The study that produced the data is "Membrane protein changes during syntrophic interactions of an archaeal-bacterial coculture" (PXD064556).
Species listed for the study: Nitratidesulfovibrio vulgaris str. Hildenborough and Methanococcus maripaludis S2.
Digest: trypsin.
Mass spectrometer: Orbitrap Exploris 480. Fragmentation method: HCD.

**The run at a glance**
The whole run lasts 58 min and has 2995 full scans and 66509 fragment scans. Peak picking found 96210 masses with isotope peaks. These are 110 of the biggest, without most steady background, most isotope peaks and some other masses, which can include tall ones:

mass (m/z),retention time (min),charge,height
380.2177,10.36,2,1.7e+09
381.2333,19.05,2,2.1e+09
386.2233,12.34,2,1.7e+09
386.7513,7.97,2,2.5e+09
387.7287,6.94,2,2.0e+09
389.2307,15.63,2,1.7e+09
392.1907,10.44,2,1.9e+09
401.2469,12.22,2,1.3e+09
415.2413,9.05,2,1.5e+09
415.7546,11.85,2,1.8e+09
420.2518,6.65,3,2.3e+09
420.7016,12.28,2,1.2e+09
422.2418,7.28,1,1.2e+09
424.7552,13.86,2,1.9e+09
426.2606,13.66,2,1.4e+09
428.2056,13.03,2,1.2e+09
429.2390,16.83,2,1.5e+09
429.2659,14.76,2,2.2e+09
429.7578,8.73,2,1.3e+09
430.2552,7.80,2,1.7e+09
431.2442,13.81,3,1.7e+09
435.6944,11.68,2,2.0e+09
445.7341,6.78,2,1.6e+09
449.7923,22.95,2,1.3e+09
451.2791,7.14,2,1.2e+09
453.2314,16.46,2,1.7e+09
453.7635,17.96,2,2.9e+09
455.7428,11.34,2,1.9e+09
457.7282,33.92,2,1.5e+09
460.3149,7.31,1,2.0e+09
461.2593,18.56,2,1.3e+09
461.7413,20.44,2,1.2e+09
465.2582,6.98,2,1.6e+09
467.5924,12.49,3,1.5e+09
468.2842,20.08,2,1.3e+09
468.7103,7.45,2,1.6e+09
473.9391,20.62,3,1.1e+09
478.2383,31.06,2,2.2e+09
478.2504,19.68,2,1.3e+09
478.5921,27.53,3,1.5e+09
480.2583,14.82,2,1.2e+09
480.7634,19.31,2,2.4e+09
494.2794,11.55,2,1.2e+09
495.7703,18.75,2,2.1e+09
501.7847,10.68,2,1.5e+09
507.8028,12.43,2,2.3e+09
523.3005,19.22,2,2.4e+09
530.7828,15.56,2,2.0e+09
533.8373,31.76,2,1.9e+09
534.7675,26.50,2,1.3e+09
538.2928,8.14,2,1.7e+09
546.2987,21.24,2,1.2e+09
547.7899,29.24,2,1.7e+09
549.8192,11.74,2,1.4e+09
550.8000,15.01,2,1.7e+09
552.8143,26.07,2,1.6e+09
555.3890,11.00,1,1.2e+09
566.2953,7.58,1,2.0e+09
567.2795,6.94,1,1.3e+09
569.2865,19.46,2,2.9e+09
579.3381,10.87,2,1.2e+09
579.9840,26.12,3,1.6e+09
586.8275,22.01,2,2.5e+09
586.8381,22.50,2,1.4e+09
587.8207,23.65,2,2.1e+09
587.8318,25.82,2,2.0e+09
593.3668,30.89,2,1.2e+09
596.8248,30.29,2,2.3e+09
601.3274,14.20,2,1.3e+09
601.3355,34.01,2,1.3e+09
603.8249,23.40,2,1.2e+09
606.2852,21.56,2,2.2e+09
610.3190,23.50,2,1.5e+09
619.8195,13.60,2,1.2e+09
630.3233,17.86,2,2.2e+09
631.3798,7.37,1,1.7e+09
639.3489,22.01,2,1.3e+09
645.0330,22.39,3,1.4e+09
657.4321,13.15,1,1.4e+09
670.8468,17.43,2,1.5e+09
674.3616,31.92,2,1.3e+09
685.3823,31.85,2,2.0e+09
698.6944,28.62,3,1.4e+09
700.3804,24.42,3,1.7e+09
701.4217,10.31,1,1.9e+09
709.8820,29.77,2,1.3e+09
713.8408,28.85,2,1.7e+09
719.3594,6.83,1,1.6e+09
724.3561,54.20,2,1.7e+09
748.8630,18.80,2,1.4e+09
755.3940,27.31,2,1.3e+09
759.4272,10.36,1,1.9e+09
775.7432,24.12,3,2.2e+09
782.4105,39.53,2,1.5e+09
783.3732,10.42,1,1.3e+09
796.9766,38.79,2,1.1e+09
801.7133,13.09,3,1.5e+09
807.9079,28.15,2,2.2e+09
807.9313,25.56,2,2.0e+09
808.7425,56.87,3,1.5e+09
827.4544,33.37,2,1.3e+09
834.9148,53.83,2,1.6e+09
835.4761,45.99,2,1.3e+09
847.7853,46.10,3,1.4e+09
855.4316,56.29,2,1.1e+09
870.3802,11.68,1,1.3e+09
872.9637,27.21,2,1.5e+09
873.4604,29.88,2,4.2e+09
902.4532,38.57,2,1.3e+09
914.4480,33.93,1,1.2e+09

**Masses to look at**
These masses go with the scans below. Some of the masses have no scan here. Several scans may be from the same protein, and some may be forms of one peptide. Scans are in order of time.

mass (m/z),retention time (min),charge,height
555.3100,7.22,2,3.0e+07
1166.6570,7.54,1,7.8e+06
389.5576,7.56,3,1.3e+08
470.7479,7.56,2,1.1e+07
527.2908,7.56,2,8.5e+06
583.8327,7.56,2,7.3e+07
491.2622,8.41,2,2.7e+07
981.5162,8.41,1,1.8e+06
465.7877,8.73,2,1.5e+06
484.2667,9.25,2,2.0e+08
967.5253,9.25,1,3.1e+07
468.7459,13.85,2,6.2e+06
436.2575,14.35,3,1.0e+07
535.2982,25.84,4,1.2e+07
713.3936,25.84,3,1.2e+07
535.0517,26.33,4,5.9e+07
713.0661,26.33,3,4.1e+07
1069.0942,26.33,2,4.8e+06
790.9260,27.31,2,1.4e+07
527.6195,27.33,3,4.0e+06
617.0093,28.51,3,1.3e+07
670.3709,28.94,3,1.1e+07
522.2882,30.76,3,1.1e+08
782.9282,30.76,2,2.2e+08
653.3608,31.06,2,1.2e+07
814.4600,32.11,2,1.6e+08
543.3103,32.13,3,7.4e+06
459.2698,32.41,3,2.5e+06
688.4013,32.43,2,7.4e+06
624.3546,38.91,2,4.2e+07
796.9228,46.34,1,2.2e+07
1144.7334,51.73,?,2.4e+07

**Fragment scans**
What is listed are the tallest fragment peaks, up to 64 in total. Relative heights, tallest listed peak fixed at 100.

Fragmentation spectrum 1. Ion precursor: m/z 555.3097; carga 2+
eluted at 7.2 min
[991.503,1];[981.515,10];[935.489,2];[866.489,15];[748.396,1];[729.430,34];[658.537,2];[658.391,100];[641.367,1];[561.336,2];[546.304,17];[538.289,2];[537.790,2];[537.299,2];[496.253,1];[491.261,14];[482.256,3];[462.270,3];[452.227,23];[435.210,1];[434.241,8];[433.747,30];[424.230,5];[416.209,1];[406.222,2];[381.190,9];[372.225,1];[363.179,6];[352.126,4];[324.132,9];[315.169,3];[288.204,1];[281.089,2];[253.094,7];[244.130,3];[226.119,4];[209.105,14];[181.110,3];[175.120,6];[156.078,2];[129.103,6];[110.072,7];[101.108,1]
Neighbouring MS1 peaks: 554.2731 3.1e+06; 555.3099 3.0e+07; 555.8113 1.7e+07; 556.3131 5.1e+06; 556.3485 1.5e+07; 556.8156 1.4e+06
Best hit: KDHAPVTSVR (prob. 0.99)
From: Molybdopterin synthase catalytic subunit (DVU_2212, Q729Y5, Nitratidesulfovibrio vulgaris)
Ions assigned:
658.39 y6
729.43 y7
433.75 y8^2
452.23 b4
546.30 p-H2O^2
866.49 y8
209.11 internal HA
491.26 y9^2
981.52 y9
381.19 b3
324.13 internal DHA
110.07 imm H
253.09 internal DH
175.12 y1
363.18 b3-H2O
424.23 a4
226.12 b2-H2O
244.13 b2
181.11 internal HA-CO
482.26 y9-H2O^2
462.27 y4
561.34 y5
101.11 a1
641.37 y6-NH3

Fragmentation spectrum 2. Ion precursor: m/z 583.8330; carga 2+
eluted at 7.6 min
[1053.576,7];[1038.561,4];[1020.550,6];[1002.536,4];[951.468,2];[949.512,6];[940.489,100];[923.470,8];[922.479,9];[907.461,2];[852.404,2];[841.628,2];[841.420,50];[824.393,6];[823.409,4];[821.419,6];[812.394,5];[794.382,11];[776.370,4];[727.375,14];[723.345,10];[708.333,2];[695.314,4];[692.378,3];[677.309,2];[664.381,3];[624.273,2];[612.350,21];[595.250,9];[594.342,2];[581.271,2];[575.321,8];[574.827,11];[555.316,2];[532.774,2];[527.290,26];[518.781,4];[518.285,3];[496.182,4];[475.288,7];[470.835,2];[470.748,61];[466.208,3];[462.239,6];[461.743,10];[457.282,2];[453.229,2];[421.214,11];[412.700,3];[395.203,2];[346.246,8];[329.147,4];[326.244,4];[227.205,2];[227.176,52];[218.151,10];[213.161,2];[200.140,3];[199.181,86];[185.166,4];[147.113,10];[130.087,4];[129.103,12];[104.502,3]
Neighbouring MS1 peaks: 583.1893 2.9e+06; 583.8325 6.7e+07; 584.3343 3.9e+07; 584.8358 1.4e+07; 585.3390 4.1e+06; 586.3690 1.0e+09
Best hit: LIVNDHEKAK (prob. 0.99)
From: ACT domain protein (DVU_1612, Q72BM3, Nitratidesulfovibrio vulgaris)
Ions assigned:
940.49 y8
199.18 a2
470.75 y8^2
227.18 b2
841.42 y7
527.29 y9^2
612.35 y5
727.38 y6
129.10 y1-H2O
421.21 y7^2
574.83 p-H2O^2
461.74 y8-H2O^2
147.11 y1
218.15 y2
922.48 y8-H2O
346.25 y3
575.32 p-NH3^2
1053.58 y9
475.29 y4
821.42 b7
1020.55 b9
462.24 y8-NH3^2
949.51 b8
824.39 y7-NH3
823.41 y7-H2O
130.09 y1-NH3
1002.54 b9-H2O
326.24 b3
329.15 internal VND
185.17 internal IV-CO
496.18 internal NDHE
518.78 y9-NH3^2
518.29 y9-H2O^2
412.70 y7-NH3^2
692.38 b6
664.38 a6
466.21 internal VNDH
200.14 y2-H2O
555.32 b5
213.16 internal IV
594.34 y5-H2O
457.28 y4-H2O
395.20 internal HEK

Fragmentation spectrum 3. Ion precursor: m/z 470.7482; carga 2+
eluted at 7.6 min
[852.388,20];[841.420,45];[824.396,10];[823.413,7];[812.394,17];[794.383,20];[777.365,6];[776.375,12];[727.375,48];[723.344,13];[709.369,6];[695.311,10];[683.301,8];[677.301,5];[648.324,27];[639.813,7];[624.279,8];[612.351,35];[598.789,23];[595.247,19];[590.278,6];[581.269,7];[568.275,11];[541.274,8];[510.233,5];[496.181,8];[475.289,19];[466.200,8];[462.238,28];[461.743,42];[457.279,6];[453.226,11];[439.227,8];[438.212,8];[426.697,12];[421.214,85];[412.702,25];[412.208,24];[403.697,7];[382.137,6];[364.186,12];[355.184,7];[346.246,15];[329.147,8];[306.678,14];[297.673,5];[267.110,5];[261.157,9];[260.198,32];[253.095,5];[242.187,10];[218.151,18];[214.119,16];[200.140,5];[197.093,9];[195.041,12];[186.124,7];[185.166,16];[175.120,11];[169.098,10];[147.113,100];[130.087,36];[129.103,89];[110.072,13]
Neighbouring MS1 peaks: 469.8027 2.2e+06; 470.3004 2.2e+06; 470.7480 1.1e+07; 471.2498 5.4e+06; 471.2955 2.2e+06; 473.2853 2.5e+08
Compared with scan 2, the neutral mass is about 226.17 Da lighter. The two peak together, so the shorter may have broken off the longer in the ion source. The peaks in common include that scan's y1, y2, y3, y4, y5, y6, y7 and y7^2. Moved by the same mass: scan 2's b5 to 329.15 (b3 here), b7 to 595.25 (b5 here), b8 to 723.34 (b6 here), b9 to 794.38 (b7 here).
Best hit: VNDHEKAK (prob. 0.99)
From: ACT domain protein (DVU_1612, Q72BM3, Nitratidesulfovibrio vulgaris)
Ions assigned:
147.11 y1
129.10 y1-H2O
421.21 y7^2
727.38 y6
841.42 y7
461.74 p-H2O^2
130.09 y1-NH3
612.35 y5
462.24 p-NH3^2
412.70 y7-NH3^2
412.21 y7-H2O^2
794.38 b7
475.29 y4
595.25 b5
218.15 y2
214.12 b2
346.25 y3
306.68 y5^2
723.34 b6
110.07 imm H
776.38 b7-H2O
824.40 y7-NH3
197.09 b2-NH3
496.18 internal NDHE
329.15 b3
355.18 y6-H2O^2
186.12 a2
823.41 y7-H2O
457.28 y4-H2O
382.14 internal DHE
709.37 y6-H2O
253.10 internal DH
267.11 internal HE
200.14 y2-H2O
510.23 internal DHEK
297.67 y5-H2O^2

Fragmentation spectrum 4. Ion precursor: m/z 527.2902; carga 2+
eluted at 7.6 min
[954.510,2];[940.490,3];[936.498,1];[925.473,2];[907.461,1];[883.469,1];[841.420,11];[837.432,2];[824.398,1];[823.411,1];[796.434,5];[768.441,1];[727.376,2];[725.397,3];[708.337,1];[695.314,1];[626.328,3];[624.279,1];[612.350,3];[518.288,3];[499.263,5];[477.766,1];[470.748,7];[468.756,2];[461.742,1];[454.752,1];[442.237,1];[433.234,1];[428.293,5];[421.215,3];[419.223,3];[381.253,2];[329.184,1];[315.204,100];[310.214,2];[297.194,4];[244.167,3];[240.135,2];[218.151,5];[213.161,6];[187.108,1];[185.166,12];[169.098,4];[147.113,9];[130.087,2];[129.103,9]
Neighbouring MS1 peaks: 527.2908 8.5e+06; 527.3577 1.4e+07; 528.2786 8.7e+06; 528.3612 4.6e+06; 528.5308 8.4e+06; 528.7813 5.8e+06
Relative to scan 3, the neutral mass is about 113.08 Da heavier. The two peak together, so the shorter may have broken off the longer in the ion source. The peaks in common include that scan's y1, y2, y5, y6, y7 and y7^2. Shifted by that mass: that scan's b5 to 708.34 (b6 here), b7 to 907.46 (b8 here).
Best hit: IVNDHEKAK (prob. 0.99)
From: ACT domain protein (DVU_1612, Q72BM3, Nitratidesulfovibrio vulgaris)
Ions assigned:
185.17 a2
841.42 y7
129.10 y1-H2O
147.11 y1
470.75 y8^2
213.16 b2
218.15 y2
421.22 y7^2
612.35 y5
518.29 p-H2O^2
940.49 y8
727.38 y6
130.09 y1-NH3
823.41 y7-H2O
329.18 internal EKA
461.74 y8-H2O^2
824.40 y7-NH3
907.46 b8
708.34 b6

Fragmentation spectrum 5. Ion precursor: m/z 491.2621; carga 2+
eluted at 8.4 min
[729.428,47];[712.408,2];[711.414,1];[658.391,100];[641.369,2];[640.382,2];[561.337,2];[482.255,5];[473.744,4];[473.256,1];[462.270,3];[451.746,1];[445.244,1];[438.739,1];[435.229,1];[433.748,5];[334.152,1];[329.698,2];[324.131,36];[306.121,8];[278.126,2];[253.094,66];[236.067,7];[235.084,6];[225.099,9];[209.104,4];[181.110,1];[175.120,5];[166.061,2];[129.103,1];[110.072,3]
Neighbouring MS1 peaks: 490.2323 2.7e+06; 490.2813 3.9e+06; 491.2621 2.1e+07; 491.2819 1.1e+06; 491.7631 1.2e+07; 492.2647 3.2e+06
Compared with scan 1, the neutral mass is about 128.10 Da lighter. Recurring here: that scan's y1, y4, y5, y6, y7 and y8^2. Moved by the same mass: that scan's b3 to 253.09 (b2 here), b4 to 324.13 (b3 here).
Best hit: DHAPVTSVR (prob. 0.99)
From: Molybdopterin synthase catalytic subunit (DVU_2212, Q729Y5, Nitratidesulfovibrio vulgaris)
Ions assigned:
658.39 y6
253.09 b2
729.43 y7
324.13 b3
225.10 a2
306.12 b3-H2O
235.08 b2-H2O
433.75 y8^2
175.12 y1
482.26 p-H2O^2
209.10 internal HA
110.07 imm H
462.27 y4
641.37 y6-NH3
561.34 y5
640.38 y6-H2O
329.70 y6^2
712.41 y7-NH3
445.24 y4-NH3
181.11 internal HA-CO
711.41 y7-H2O

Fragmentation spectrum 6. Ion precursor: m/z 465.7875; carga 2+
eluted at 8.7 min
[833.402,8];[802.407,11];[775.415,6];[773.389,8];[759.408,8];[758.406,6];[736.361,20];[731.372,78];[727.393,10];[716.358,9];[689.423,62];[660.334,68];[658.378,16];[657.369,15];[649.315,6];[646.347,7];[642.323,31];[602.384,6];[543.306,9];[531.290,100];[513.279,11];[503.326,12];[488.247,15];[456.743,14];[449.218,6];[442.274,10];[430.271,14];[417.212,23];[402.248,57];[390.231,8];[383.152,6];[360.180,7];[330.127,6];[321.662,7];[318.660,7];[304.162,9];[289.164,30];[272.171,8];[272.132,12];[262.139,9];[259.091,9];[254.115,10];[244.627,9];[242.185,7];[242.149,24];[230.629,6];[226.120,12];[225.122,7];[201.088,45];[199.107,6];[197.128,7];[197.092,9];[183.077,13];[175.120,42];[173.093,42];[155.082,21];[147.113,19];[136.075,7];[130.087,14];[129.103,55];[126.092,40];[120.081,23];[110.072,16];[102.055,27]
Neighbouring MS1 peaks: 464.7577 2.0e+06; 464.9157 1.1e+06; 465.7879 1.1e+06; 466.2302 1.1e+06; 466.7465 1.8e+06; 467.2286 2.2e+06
Best hit: AK[Acetyl]SVLKDK (prob. 0.90)
From: ACT domain protein (DVU_1612, Q72BM3, Nitratidesulfovibrio vulgaris)
Ions assigned:
689.42 y6
129.10 y1-H2O
126.09 imm K(ac)-NH3
242.15 b2
147.11 y1
430.27 y7^2
130.09 y1-NH3
503.33 y4
262.14 y2
390.23 y3
225.12 b2-NH3
602.38 y5
Probable co-eluting peptide: EAAEEINR/2 at m/z 466.23, with y1 175.12, b2 201.09, y2 289.16, y3 402.25, y4 531.29, y5 660.33, y6 731.37, y7 802.41

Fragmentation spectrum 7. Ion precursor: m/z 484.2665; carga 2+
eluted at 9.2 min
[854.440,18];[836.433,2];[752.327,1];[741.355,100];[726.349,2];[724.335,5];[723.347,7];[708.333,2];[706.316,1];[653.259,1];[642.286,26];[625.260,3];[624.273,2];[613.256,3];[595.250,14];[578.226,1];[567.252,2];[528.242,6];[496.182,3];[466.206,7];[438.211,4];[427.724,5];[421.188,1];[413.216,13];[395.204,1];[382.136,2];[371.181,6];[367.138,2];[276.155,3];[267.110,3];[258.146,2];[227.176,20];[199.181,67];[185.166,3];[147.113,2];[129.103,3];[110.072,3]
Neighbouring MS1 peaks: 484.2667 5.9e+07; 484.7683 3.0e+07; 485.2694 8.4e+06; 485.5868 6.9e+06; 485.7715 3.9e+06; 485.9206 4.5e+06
Relative to scan 2, this peptide measures about 199.13 Da lighter. The peaks in common include scan 2's b2 and y1. Shifted by that mass: scan 2's y4 to 276.16 (y2 here), y5 to 413.22 (y3 here), y6 to 528.24 (y4 here), y7 to 642.29 (y5 here), y8 to 741.36 (y6 here).
Best hit: LIVNDHEK (prob. 0.99)
From: ACT domain protein (DVU_1612, Q72BM3, Nitratidesulfovibrio vulgaris)
Ions assigned:
741.36 y6
199.18 a2
642.29 y5
227.18 b2
854.44 y7
413.22 y3
466.21 internal VNDH
723.35 y6-H2O
528.24 y4
371.18 y6^2
427.72 y7^2
724.34 y6-NH3
625.26 y5-NH3
496.18 internal NDHE
129.10 y1-H2O
276.16 y2
267.11 internal HE
110.07 imm H
624.27 y5-H2O
367.14 internal NDH
147.11 y1
258.15 y2-H2O
382.14 internal DHE
836.43 y7-H2O
395.20 y3-H2O

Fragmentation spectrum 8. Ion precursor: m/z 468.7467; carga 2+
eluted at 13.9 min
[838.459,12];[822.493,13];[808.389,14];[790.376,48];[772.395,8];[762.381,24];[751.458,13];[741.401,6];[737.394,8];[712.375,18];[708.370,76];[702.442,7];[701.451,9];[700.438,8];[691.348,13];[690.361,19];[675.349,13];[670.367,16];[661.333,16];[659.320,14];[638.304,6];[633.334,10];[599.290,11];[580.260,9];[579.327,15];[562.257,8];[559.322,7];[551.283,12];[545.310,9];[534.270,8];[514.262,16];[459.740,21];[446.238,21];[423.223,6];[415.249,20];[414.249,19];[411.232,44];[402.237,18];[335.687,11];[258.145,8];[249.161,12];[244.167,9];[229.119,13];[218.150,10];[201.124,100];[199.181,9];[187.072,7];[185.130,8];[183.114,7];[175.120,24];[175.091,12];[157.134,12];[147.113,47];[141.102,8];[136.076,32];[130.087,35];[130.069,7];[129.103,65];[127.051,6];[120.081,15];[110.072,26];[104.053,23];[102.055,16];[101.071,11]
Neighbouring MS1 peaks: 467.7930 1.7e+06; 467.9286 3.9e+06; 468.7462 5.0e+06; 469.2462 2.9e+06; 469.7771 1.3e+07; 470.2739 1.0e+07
Best hit: DLERFEK (prob. 0.99)
From: Conserved hypothetical archaeal protein (MMP0239, Q6M0N1, Methanococcus maripaludis)
Ions assigned:
201.12 a2
708.37 y5
129.10 y1-H2O
790.38 b6
147.11 y1
411.23 y6^2
130.09 y1-NH3
762.38 a6
459.74 p-H2O^2
690.36 y5-H2O
102.06 imm E
661.33 b5
514.26 b4
120.08 imm F
579.33 y4
691.35 y5-NH3
229.12 b2
633.33 a5
258.15 y2-H2O
423.22 y3

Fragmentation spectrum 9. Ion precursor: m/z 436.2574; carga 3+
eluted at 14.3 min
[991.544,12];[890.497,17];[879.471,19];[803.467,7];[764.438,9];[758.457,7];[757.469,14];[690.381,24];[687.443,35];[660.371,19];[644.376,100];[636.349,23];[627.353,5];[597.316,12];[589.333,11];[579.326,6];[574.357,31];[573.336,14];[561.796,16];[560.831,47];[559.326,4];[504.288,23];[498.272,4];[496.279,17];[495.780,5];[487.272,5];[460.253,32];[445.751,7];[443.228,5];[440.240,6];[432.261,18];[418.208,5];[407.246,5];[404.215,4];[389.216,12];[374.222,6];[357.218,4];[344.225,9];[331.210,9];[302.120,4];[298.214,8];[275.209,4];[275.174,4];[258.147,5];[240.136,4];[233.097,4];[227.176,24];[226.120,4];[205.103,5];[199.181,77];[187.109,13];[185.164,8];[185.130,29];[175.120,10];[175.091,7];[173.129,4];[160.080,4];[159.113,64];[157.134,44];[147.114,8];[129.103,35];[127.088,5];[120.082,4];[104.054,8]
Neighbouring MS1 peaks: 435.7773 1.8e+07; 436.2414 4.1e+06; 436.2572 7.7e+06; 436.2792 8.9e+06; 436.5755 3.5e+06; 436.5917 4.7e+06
Best hit: SVLKDKGFTVGR (prob. 0.99)
From: ACT domain protein (DVU_1612, Q72BM3, Nitratidesulfovibrio vulgaris)
Ions assigned:
159.11 a2
560.83 y10^2
504.29 y9^2
636.35 y6
879.47 y8
432.26 y4
187.11 b2
175.12 y1
331.21 y3
764.44 y7
440.24 y8^2
374.22 y10^3
579.33 y5
258.15 internal TVG
407.25 y11^3
120.08 imm F
240.14 internal TVG-H2O
Probable co-eluting peptide: IIAIANQK/2 at m/z 435.78, with y1 147.11, b2 227.18, y2 275.17, b3 298.21, y3 389.22, y4 460.25, y5 573.34, y6 644.38

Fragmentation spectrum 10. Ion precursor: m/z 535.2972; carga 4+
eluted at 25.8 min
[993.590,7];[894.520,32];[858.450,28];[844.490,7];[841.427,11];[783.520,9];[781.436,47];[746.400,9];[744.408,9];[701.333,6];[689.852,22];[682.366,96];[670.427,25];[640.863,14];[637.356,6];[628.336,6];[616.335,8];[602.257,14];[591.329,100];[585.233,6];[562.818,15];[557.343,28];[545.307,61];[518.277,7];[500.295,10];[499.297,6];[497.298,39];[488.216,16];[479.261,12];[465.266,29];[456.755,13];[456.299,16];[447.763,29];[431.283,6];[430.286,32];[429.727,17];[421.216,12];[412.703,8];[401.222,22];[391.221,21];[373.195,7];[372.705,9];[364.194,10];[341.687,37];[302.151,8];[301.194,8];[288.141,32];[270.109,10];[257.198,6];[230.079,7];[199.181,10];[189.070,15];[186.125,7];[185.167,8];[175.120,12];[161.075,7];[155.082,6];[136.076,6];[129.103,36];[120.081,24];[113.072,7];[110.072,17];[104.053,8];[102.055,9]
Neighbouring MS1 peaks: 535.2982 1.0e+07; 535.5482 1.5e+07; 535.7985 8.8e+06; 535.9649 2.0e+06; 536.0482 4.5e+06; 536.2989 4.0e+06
Best hit: KKPGFADNVGMVLVHN[Deamidated]GVVR (prob. 0.98)
From: Molybdopterin synthase catalytic subunit (DVU_2212, Q729Y5, Nitratidesulfovibrio vulgaris)
Ions assigned:
591.33 y11^2
682.37 y6
545.31 y5
781.44 y7
497.30 y9^2
341.69 y6^2
129.10 b2^2
288.14 internal VGM
894.52 y8
447.76 y8^2
858.45 b8
120.08 imm F
401.22 internal GMVL
391.22 y7^2
110.07 imm H
429.73 b8^2
488.22 internal PGFAD
189.07 internal GM
562.82 y10^2
640.86 y12^2
602.26 internal PGFADN
175.12 y1
479.26 b9^2
421.22 b8-NH3^2
841.43 b8-NH3
364.19 b7-NH3^2
744.41 b7
746.40 y14-H2O^2
372.71 b7^2
302.15 internal PGF
104.05 imm M
993.59 y9
161.08 internal GM-CO
230.08 internal DN
257.20 b2
155.08 internal PG

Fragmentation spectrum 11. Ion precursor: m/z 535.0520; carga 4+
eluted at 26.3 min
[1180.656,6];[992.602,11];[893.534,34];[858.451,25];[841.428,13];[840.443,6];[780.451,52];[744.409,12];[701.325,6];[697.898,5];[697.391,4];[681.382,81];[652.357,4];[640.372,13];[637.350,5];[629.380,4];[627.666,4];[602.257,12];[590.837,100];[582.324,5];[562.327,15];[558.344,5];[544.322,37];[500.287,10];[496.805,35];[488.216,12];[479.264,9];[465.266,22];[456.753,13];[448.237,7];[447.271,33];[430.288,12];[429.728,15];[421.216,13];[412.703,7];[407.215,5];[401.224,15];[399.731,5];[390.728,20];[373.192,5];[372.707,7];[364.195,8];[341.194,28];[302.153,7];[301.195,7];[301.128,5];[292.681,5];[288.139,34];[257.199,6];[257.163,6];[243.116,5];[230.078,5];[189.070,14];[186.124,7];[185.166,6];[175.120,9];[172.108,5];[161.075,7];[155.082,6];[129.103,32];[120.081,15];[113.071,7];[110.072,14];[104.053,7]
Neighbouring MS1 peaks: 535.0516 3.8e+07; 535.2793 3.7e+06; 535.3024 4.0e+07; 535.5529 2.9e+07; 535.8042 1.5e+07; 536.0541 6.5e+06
Compared with scan 10, the neutral mass is about 0.98 Da lighter. Shared peaks include that scan's b2, b2^2, b7, b7^2, b8, b8^2, b9^2 and y1. Moved by the same mass, divided by the ion's charge: that scan's y5 to 544.32, y6 to 681.38, y6^2 to 341.19, y7 to 780.45, y7^2 to 390.73.
Best hit: KKPGFADNVGMVLVHNGVVR (prob. 0.99)
From: Molybdopterin synthase catalytic subunit (DVU_2212, Q729Y5, Nitratidesulfovibrio vulgaris)
Ions assigned:
590.84 y11^2
681.38 y6
780.45 y7
544.32 y5
496.81 y9^2
893.53 y8
288.14 internal VGM
447.27 y8^2
129.10 b2^2
341.19 y6^2
858.45 b8
465.27 y13^3
390.73 y7^2
429.73 b8^2
401.22 internal GMVL
562.33 y10^2
120.08 imm F
189.07 internal GM
110.07 imm H
640.37 y12^2
421.22 b8-NH3^2
841.43 b8-NH3
488.22 internal PGFAD
744.41 b7
602.26 internal PGFADN
992.60 y9
175.12 y1
479.26 b9^2
364.20 b7-NH3^2
104.05 imm M
372.71 b7^2
161.08 internal GM-CO
302.15 internal PGF
257.16 y2-NH3
155.08 internal PG
257.20 b2
840.44 b8-H2O
1180.66 y11
230.08 internal DN
558.34 b5
697.90 y13^2+i
582.32 y11-NH3^2
627.67 y18^3
697.39 y13^2
629.38 b6

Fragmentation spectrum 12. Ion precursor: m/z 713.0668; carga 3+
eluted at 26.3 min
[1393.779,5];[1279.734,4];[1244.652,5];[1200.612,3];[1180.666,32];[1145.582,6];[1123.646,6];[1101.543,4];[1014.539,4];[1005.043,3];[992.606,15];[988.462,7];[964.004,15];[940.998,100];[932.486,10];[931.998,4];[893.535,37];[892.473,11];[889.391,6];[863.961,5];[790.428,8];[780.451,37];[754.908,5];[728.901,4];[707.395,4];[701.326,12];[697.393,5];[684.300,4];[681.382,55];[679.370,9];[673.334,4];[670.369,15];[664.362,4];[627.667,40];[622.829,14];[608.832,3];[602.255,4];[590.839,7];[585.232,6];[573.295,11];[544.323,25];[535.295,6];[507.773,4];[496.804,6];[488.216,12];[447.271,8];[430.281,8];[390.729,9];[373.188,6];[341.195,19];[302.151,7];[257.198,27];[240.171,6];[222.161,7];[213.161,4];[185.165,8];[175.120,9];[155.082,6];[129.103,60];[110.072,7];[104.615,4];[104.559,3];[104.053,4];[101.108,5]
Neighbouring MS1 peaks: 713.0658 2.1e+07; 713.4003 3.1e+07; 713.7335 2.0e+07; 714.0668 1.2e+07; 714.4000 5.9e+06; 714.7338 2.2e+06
The same neutral mass as scan 11, at another charge and at about the same time. Recurring here: scan 11's y8, y8^2, y9, y9^2, y11, y11^2, y13^2 and y18^3.
Best hit: KKPGFADNVGMVLVHNGVVR (prob. 0.99)
From: Molybdopterin synthase catalytic subunit (DVU_2212, Q729Y5, Nitratidesulfovibrio vulgaris)
Ions assigned:
941.00 y18^2
129.10 b2^2
681.38 y6
627.67 y18^3
893.54 y8
780.45 y7
1180.67 y11
257.20 b2
544.32 y5
341.20 y6^2
992.61 y9
670.37 b13-H2O^2
622.83 b12^2
488.22 internal PGFAD
573.30 b11^2
892.47 y17^2
679.37 b13^2
175.12 y1
390.73 y7^2
447.27 y8^2
790.43 y15^2
430.28 y4
185.17 internal VL-CO
110.07 imm H
302.15 internal PGF
590.84 y11^2
240.17 b2-NH3
155.08 internal PG
1145.58 b11
1123.65 y10
496.80 y9^2
373.19 internal PGFA
754.91 y14^2
101.11 a1
697.39 y13^2
1244.65 b12
863.96 y16^2
1393.78 y13
728.90 b14^2
602.26 internal PGFADN
507.77 b10^2
1014.54 b10
1279.73 y12
213.16 internal VL
104.05 imm M
932.00 y18-H2O^2
707.40 p-NH3^3
1005.04 y19^2

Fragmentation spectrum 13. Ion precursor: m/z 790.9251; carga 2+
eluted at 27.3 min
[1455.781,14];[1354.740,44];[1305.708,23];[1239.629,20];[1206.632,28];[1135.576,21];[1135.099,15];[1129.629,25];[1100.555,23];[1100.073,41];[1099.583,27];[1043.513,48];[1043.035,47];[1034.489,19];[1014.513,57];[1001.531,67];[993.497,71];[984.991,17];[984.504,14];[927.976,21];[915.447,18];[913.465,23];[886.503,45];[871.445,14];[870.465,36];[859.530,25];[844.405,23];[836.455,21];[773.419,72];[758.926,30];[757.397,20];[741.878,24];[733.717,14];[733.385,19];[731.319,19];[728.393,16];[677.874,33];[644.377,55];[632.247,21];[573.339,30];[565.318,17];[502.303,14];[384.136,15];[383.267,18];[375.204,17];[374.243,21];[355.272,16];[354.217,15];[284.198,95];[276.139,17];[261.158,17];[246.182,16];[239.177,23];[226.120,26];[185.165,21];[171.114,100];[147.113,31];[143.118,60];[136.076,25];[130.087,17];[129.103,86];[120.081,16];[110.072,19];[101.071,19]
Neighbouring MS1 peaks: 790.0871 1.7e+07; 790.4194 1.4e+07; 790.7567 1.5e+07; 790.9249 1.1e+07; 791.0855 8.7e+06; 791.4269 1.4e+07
Best hit: M[Oxidation]KVEQISVFLENK (prob. 0.90)
From: ACT domain protein (DVU_1612, Q72BM3, Nitratidesulfovibrio vulgaris)
Ions assigned:
129.10 y1-H2O
147.11 y1
758.93 p-CH4SO^2
1206.63 y10
1305.71 y11
836.46 y7
101.07 imm Q
375.20 b3
261.16 y2
130.09 y1-NH3
276.14 b2
120.08 imm F
Probable co-eluting peptide: VALVMDHFTPQKDIEAAQQVK/3 at m/z 790.09, with b2 171.11, y2 246.18, b3 284.20, y3 374.24, b4 383.27, y4 502.30, y5 573.34, y6 644.38, y7 773.42, y8 886.50, b8 913.47, y9 1001.53, b9 1014.51, y10 1129.63, b11 1239.63, y12 1354.74, y13 1455.78

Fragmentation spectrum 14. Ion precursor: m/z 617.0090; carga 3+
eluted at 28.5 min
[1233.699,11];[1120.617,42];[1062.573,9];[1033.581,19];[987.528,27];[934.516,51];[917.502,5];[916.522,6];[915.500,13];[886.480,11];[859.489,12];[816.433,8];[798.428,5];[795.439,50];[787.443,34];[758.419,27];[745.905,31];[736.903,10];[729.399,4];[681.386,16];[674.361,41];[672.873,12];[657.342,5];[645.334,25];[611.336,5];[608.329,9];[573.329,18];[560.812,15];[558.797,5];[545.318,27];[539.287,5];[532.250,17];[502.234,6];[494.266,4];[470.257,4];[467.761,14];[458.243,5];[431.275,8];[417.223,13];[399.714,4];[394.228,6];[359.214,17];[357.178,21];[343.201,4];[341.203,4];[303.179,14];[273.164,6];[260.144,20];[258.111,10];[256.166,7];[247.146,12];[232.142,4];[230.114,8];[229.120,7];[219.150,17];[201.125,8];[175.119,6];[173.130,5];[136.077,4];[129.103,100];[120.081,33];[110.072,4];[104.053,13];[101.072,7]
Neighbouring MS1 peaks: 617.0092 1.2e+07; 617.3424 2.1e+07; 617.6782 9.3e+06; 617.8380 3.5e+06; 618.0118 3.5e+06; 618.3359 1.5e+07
Best hit: MKVEQISVFLENKAGR (prob. 0.99)
From: ACT domain protein (DVU_1612, Q72BM3, Nitratidesulfovibrio vulgaris)
Ions assigned:
934.52 y8
795.44 y14^2
1120.62 y10
674.36 y6
787.44 y7
120.08 imm F
745.91 y13^2
545.32 y5
357.18 internal VEQ
260.14 b2
1033.58 y9
573.33 y15^3
219.15 internal VF-CO
359.21 b3
681.39 y12^2
560.81 y10^2
467.76 y8^2
303.18 y3
915.50 b8
104.05 imm M
859.49 y15^2
672.87 y12-NH3^2
247.15 internal VF
1233.70 y11
258.11 internal EQ
736.90 y13-H2O^2
1062.57 b9
816.43 b7
201.13 internal IS
230.11 internal EQ-CO
431.28 y4
101.07 imm Q
229.12 internal VE
394.23 y7^2
175.12 y1
273.16 y5^2
611.34 p-NH3^3
798.43 b7-H2O
657.34 y6-NH3
173.13 internal IS-CO
729.40 b6
341.20 b3-H2O
399.71 b7-H2O^2
232.14 y2

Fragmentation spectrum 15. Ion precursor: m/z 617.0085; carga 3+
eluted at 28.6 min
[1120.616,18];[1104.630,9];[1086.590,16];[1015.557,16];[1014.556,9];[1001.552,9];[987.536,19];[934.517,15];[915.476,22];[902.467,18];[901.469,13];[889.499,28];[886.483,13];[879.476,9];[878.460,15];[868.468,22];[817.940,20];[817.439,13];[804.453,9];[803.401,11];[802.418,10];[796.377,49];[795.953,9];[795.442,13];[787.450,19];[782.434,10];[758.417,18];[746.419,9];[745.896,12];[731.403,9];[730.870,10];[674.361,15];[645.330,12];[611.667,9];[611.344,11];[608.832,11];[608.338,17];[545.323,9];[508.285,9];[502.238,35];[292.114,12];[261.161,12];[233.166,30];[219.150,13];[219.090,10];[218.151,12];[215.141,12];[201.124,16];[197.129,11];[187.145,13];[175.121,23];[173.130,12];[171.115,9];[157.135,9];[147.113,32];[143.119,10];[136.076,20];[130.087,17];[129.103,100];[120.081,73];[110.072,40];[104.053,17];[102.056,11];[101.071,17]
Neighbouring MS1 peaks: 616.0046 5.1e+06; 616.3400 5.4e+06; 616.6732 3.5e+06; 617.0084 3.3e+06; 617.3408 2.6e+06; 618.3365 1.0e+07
The same precursor as scan 14 and at about the same time. Recurring here: that scan's y1, y5, y6, y7, y8, y10, y13^2 and y14^2.
Best hit: MKVEQISVFLENKAGR (prob. 0.99)
From: ACT domain protein (DVU_1612, Q72BM3, Nitratidesulfovibrio vulgaris)
Ions assigned:
120.08 imm F
175.12 y1
787.45 y7
1120.62 y10
104.05 imm M
101.07 imm Q
674.36 y6
934.52 y8
795.44 y14^2
745.90 y13^2
611.34 p-NH3^3
608.83 y11-NH3^2
102.06 imm E
545.32 y5
508.29 y9-H2O^2

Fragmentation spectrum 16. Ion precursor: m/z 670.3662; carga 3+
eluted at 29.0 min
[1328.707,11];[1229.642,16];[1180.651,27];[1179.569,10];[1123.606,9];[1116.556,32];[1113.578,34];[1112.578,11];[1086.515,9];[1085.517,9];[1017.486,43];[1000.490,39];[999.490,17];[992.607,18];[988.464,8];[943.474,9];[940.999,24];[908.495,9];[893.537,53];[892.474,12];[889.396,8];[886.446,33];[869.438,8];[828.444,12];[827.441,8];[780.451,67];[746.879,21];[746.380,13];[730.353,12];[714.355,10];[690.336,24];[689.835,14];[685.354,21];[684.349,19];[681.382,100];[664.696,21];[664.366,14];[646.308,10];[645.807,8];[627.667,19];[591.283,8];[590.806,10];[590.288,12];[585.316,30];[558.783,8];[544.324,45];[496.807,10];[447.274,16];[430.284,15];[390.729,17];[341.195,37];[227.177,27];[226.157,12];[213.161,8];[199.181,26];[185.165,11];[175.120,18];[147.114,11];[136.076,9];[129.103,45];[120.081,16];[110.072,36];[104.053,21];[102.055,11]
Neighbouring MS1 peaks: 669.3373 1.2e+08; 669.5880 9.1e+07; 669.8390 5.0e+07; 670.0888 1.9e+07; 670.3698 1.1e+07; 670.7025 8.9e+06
Relative to scan 12, the neutral mass is about 128.10 Da lighter. Shared peaks include that scan's y7^2, y8, y8^2, y9, y9^2, y17^2, y18^2 and y18^3. Shifted by that mass, divided by the ion's charge: that scan's b10 to 886.45 (b9 here), b11 to 1017.49 (b10 here), b12 to 1116.56 (b11 here), b12^2 to 558.78 (b11^2 here).
Best hit: KPGFADNVGMVLVHNGVVR (prob. 0.99)
From: Molybdopterin synthase catalytic subunit (DVU_2212, Q729Y5, Nitratidesulfovibrio vulgaris)
Ions assigned:
681.38 y6
780.45 y7
893.54 y8
544.32 y5
1017.49 b10
341.20 y6^2
110.07 imm H
886.45 b9
1116.56 b11
941.00 y18^2
104.05 imm M
664.70 p-NH3^3
627.67 y18^3
992.61 y9
175.12 y1
390.73 y7^2
120.08 imm F
1229.64 b12
447.27 y8^2
430.28 y4
664.37 p-H2O^3
730.35 b7
226.16 b2
892.47 y17^2
1328.71 b13
185.17 internal VL-CO
496.81 y9^2
558.78 b11^2
213.16 internal VL

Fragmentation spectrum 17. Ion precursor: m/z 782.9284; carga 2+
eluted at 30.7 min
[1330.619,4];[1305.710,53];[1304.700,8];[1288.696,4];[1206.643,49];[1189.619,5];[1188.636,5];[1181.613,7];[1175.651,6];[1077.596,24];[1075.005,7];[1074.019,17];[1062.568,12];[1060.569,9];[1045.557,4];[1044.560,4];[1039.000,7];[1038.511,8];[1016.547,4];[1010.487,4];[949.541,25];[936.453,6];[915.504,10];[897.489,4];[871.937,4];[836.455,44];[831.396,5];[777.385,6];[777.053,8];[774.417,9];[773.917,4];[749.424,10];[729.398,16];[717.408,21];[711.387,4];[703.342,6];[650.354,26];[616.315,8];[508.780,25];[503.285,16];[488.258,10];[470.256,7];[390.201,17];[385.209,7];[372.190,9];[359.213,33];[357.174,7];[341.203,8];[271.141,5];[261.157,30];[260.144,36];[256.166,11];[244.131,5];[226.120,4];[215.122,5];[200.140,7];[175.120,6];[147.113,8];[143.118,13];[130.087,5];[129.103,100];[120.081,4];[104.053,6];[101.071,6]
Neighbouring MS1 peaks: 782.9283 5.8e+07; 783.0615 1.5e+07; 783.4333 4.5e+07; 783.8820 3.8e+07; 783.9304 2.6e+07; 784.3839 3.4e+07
Against scan 13, this peptide measures about 15.99 Da lighter. Recurring here: scan 13's y1, y2, y7, y10 and y11. Moved by the same mass: scan 13's b2 to 260.14, b3 to 359.21.
Best hit: MKVEQISVFLENK (prob. 0.99)
From: ACT domain protein (DVU_1612, Q72BM3, Nitratidesulfovibrio vulgaris)
Ions assigned:
129.10 y1-H2O
1305.71 y11
1206.64 y10
836.46 y7
260.14 b2
359.21 b3
261.16 y2
650.35 y5
949.54 y8
1077.60 y9
717.41 y12^2
390.20 y3
503.29 y4
729.40 b6
1062.57 b9
915.50 b8
488.26 b4
749.42 y6
1060.57 y9-NH3
372.19 y3-H2O
774.42 p-NH3^2
147.11 y1
1304.70 b11
616.32 b5
341.20 b3-H2O
101.07 imm Q
1175.65 b10
104.05 imm M
1188.64 y10-H2O
244.13 y2-NH3
130.09 y1-NH3
1189.62 y10-NH3
1045.56 b9-H2O+i
120.08 imm F
1044.56 b9-H2O
711.39 b6-H2O
1288.70 y11-NH3
773.92 p-H2O^2
897.49 b8-H2O

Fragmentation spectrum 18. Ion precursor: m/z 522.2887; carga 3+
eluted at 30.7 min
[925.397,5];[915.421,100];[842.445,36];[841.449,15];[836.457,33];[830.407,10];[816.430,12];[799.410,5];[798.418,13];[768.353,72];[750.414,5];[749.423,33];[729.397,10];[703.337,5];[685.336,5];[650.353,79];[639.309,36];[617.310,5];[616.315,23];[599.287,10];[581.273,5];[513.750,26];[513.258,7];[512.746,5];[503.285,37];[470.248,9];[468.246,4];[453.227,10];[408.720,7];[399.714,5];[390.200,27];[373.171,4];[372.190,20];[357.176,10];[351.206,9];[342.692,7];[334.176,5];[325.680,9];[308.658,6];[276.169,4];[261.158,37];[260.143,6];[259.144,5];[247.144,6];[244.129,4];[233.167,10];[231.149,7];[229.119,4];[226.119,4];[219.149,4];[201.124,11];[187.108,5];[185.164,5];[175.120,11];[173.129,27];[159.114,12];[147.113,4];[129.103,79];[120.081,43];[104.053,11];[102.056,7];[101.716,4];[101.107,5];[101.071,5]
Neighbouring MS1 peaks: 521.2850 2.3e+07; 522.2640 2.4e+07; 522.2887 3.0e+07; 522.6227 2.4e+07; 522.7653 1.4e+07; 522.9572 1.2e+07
Same neutral mass as scan 17, in a different charge state and at about the same time. The peaks in common include scan 17's b6, y1, y2, y3, y4, y5, y6 and y7.
Best hit: MKVEQISVFLENK (prob. 0.99)
From: ACT domain protein (DVU_1612, Q72BM3, Nitratidesulfovibrio vulgaris)
Ions assigned:
650.35 y5
129.10 y1-H2O
120.08 imm F
261.16 y2
503.29 y4
749.42 y6
836.46 y7
390.20 y3
173.13 internal IS-CO
616.32 b5
372.19 y3-H2O
798.42 b7-H2O
816.43 b7
159.11 internal SV-CO
201.12 internal IS
104.05 imm M
599.29 b5-NH3
729.40 b6
357.18 internal VEQ
325.68 y5^2
470.25 b4-H2O
408.72 b7^2
102.06 imm E
247.14 internal VF
260.14 b2
308.66 b5^2
101.11 imm K
399.71 b7-H2O^2
334.18 internal SVF
799.41 b7-NH3
187.11 internal SV
101.07 imm Q
229.12 internal VE
373.17 y3-NH3
147.11 y1
244.13 y2-NH3
219.15 internal VF-CO
Probable co-eluting peptide: KFEWMFR/2 at m/z 522.26, with y1 175.12, b2 276.17, y3 453.23, y4 639.31, y5 768.35, y6 915.42

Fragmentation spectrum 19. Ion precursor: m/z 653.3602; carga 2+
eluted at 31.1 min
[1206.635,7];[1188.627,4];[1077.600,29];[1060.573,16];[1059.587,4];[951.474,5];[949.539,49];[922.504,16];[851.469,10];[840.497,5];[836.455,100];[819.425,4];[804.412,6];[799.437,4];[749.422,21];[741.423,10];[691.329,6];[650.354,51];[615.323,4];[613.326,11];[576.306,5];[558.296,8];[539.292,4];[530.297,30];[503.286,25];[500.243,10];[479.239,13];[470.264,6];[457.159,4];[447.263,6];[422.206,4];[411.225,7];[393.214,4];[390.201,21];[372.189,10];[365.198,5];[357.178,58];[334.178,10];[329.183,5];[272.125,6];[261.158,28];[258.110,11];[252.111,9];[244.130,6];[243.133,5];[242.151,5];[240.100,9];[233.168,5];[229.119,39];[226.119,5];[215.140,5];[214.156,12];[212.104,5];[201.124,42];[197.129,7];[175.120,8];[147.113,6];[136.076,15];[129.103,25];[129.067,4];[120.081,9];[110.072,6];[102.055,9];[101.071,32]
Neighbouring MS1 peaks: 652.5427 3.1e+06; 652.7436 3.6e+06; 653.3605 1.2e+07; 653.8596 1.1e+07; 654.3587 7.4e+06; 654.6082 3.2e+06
Against scan 17, this peptide measures about 259.14 Da lighter. The peaks in common include scan 17's y3, y4, y5, y6, y7, y8, y9 and y10. Moved by the same mass: that scan's b4 to 229.12 (b2 here), b5 to 357.18 (b3 here), b6 to 470.26 (b4 here).
Best hit: VEQISVFLENK (prob. 0.99)
From: ACT domain protein (DVU_1612, Q72BM3, Nitratidesulfovibrio vulgaris)
Ions assigned:
836.46 y7
357.18 b3
650.35 y5
949.54 y8
201.12 a2
229.12 b2
101.07 imm Q
530.30 y9-H2O^2
1077.60 y9
261.16 y2
503.29 y4
129.10 y1-H2O
749.42 y6
390.20 y3
1060.57 y9-NH3
214.16 internal QI-CO
258.11 internal EQ
372.19 y3-H2O
334.18 internal SVF
120.08 imm F
240.10 internal EQ-H2O
102.06 imm E
1206.64 y10
447.26 internal ISVF
147.11 y1
470.26 b4
244.13 y2-NH3
215.14 internal LE-CO
242.15 internal QI
329.18 a3
243.13 internal LE
1059.59 y9-H2O
1188.63 y10-H2O
819.43 y7-NH3
Probable co-eluting peptide: NHLNPNYELEKLREIPDEDVVKIMGHR/5 at m/z 652.54, with y1 175.12, b2 252.11, b4 479.24, y4 500.24, y5 613.33, y6 741.42, y7 840.50

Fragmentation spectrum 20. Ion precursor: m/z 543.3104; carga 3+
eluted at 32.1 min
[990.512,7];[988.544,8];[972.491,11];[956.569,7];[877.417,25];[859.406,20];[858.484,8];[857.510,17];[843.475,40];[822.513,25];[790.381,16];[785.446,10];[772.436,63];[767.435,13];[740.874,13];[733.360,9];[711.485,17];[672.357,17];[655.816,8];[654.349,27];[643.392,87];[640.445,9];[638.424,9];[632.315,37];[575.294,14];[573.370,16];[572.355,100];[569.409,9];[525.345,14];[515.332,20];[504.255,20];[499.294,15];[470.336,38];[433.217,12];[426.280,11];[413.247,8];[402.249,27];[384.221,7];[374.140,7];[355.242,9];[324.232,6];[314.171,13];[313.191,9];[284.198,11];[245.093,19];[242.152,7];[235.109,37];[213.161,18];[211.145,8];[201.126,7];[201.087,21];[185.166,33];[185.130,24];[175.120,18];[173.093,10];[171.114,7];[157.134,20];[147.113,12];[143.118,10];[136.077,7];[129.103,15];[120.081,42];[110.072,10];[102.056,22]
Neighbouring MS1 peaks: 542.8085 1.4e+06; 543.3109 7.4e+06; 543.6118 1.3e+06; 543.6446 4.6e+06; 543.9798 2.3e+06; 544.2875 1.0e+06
Best hit: LAEVTGTLAEAGINIR (prob. 0.99)
From: ACT domain protein (DVU_1612, Q72BM3, Nitratidesulfovibrio vulgaris)
Ions assigned:
572.36 y5
643.39 y6
772.44 y7
843.48 y8
654.35 b7-H2O
402.25 y3
185.13 b2
102.06 imm E
201.09 internal AE
157.13 a2
515.33 y4
175.12 y1
672.36 b7
314.17 b3
767.44 b8-H2O
143.12 internal GI-CO
173.09 internal AE-CO
785.45 b8
413.25 b4
242.15 internal AGI
956.57 y9
201.13 internal VT
171.11 internal GI
Probable co-eluting peptide: IVAAIGLLSGTGAANSGR/3 at m/z 543.31, with b2 213.16, b3 284.20, y4 433.22, y5 504.26, b6 525.35, y6 575.29, y7 632.32, b7 638.42, y8 733.36, y9 790.38, y10 877.42

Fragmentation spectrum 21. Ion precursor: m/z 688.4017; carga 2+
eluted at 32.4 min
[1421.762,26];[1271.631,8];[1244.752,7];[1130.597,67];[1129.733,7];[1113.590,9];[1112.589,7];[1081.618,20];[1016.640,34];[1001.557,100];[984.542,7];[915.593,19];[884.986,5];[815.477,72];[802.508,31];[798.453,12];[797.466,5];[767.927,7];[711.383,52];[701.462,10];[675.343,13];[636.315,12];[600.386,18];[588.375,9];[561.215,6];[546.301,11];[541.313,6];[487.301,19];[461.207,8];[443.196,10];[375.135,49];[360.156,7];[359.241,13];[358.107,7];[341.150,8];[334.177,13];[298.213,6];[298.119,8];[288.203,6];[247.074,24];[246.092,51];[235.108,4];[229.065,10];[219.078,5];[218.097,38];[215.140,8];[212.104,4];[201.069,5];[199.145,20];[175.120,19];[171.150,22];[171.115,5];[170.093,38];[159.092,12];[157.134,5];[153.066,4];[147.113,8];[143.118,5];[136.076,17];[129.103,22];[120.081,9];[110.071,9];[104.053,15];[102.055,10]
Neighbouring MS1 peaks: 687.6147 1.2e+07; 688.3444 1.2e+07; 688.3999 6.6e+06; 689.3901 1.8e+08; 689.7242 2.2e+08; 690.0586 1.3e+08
Best hit: MDITLTLAELKK (prob. 0.99)
From: Molybdopterin synthase catalytic subunit (DVU_2212, Q729Y5, Nitratidesulfovibrio vulgaris)
Ions assigned:
1016.64 y9
802.51 y7
247.07 b2
129.10 y1-H2O
915.59 y8
104.05 imm M
675.34 b6
701.46 y6
102.06 imm E
229.07 b2-H2O
443.20 b4-H2O
588.38 y5
147.11 y1
461.21 b4
1129.73 y10
1244.75 y11
360.16 b3
219.08 a2

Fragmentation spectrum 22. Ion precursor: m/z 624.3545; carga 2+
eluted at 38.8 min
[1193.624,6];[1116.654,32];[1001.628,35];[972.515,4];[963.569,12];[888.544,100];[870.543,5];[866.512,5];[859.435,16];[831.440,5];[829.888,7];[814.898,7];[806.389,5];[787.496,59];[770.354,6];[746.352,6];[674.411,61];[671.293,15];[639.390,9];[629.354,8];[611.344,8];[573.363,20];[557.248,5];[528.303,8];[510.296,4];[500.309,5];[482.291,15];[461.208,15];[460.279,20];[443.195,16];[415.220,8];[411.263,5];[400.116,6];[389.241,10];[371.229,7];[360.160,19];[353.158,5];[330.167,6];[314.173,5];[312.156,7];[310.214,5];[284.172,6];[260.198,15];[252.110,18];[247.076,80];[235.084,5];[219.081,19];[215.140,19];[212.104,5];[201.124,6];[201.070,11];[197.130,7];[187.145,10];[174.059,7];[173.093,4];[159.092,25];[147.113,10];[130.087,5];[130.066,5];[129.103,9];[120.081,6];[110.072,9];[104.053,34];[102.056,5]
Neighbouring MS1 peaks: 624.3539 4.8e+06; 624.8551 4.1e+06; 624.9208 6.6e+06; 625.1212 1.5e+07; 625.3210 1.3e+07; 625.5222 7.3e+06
Against scan 21, this peptide measures about 128.09 Da lighter. Recurring here: that scan's b2, b3, b4 and y1. Shifted by that mass: that scan's y5 to 460.28 (y4 here), y6 to 573.36 (y5 here), y7 to 674.41 (y6 here), y8 to 787.50 (y7 here), y9 to 888.54 (y8 here).
Best hit: MDITLTLAELK (prob. 0.99)
From: Molybdopterin synthase catalytic subunit (DVU_2212, Q729Y5, Nitratidesulfovibrio vulgaris)
Ions assigned:
888.54 y8
247.08 b2
674.41 y6
787.50 y7
1001.63 y9
104.05 imm M
1116.65 y10
460.28 y4
573.36 y5
215.14 internal IT
219.08 a2
360.16 b3
443.20 b4-H2O
461.21 b4
260.20 y2
389.24 y3
187.15 internal IT-CO
147.11 y1
129.10 y1-H2O
415.22 internal TLAE
371.23 y3-H2O
312.16 internal DIT-H2O
197.13 internal IT-H2O
330.17 internal DIT
314.17 internal LAE
130.09 y1-NH3
102.06 imm E
Probable co-eluting peptide: NHTFGNVLERPFSEIWDDPNIELLHK/5 at m/z 624.92, with b2 252.11, y2 284.17, b3 353.16, b5 557.25, b6 671.29, y7 866.51, y8 963.57, y10 1193.62

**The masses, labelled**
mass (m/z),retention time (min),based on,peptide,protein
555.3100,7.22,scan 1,KDHAPVTSVR,Molybdopterin synthase catalytic subunit (Q729Y5)
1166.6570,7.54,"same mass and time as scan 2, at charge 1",LIVNDHEKAK,ACT domain protein (Q72BM3)
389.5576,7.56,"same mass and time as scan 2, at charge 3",LIVNDHEKAK,ACT domain protein (Q72BM3)
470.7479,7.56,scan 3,VNDHEKAK,ACT domain protein (Q72BM3)
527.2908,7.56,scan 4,IVNDHEKAK,ACT domain protein (Q72BM3)
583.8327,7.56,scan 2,LIVNDHEKAK,ACT domain protein (Q72BM3)
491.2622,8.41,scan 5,DHAPVTSVR,Molybdopterin synthase catalytic subunit (Q729Y5)
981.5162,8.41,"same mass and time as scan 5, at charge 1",DHAPVTSVR,Molybdopterin synthase catalytic subunit (Q729Y5)
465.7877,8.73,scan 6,AK[Acetyl]SVLKDK,ACT domain protein (Q72BM3)
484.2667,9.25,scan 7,LIVNDHEK,ACT domain protein (Q72BM3)
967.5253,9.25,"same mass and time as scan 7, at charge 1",LIVNDHEK,ACT domain protein (Q72BM3)
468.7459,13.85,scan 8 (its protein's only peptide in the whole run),DLERFEK,Conserved hypothetical archaeal protein (Q6M0N1) (rests on one peptide)
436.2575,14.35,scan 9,SVLKDKGFTVGR,ACT domain protein (Q72BM3)
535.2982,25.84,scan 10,KKPGFADNVGMVLVHN[Deamidated]GVVR,Molybdopterin synthase catalytic subunit (Q729Y5)
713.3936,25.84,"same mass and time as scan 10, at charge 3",KKPGFADNVGMVLVHN[Deamidated]GVVR,Molybdopterin synthase catalytic subunit (Q729Y5)
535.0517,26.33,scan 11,KKPGFADNVGMVLVHNGVVR,Molybdopterin synthase catalytic subunit (Q729Y5)
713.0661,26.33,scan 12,KKPGFADNVGMVLVHNGVVR,Molybdopterin synthase catalytic subunit (Q729Y5)
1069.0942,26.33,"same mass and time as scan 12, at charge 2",KKPGFADNVGMVLVHNGVVR,Molybdopterin synthase catalytic subunit (Q729Y5)
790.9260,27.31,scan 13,M[Oxidation]KVEQISVFLENK,ACT domain protein (Q72BM3)
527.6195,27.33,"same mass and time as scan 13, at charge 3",M[Oxidation]KVEQISVFLENK,ACT domain protein (Q72BM3)
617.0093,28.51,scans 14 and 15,MKVEQISVFLENKAGR,ACT domain protein (Q72BM3)
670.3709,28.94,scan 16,KPGFADNVGMVLVHNGVVR,Molybdopterin synthase catalytic subunit (Q729Y5)
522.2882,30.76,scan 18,MKVEQISVFLENK,ACT domain protein (Q72BM3)
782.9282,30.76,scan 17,MKVEQISVFLENK,ACT domain protein (Q72BM3)
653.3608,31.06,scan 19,VEQISVFLENK,ACT domain protein (Q72BM3)
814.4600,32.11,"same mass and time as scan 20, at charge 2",LAEVTGTLAEAGINIR,ACT domain protein (Q72BM3)
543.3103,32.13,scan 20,LAEVTGTLAEAGINIR,ACT domain protein (Q72BM3)
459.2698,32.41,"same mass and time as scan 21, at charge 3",MDITLTLAELKK,Molybdopterin synthase catalytic subunit (Q729Y5)
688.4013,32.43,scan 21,MDITLTLAELKK,Molybdopterin synthase catalytic subunit (Q729Y5)
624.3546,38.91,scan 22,MDITLTLAELK,Molybdopterin synthase catalytic subunit (Q729Y5)
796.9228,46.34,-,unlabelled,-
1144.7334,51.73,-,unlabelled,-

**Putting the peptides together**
- Scans 1, 5, 10, 11, 12, 16, 21 and 22: 6 peptides of Molybdopterin synthase catalytic subunit (DVU_2212, Q729Y5, Nitratidesulfovibrio vulgaris). These scans cover residues 1-31 and 36-45 of its 120 residues.
- Scans 2, 3, 4, 6, 7, 9, 13, 14, 15, 17, 18, 19 and 20: 10 peptides of ACT domain protein (DVU_1612, Q72BM3, Nitratidesulfovibrio vulgaris). These scans cover residues 1-32 and 47-68 of its 143 residues.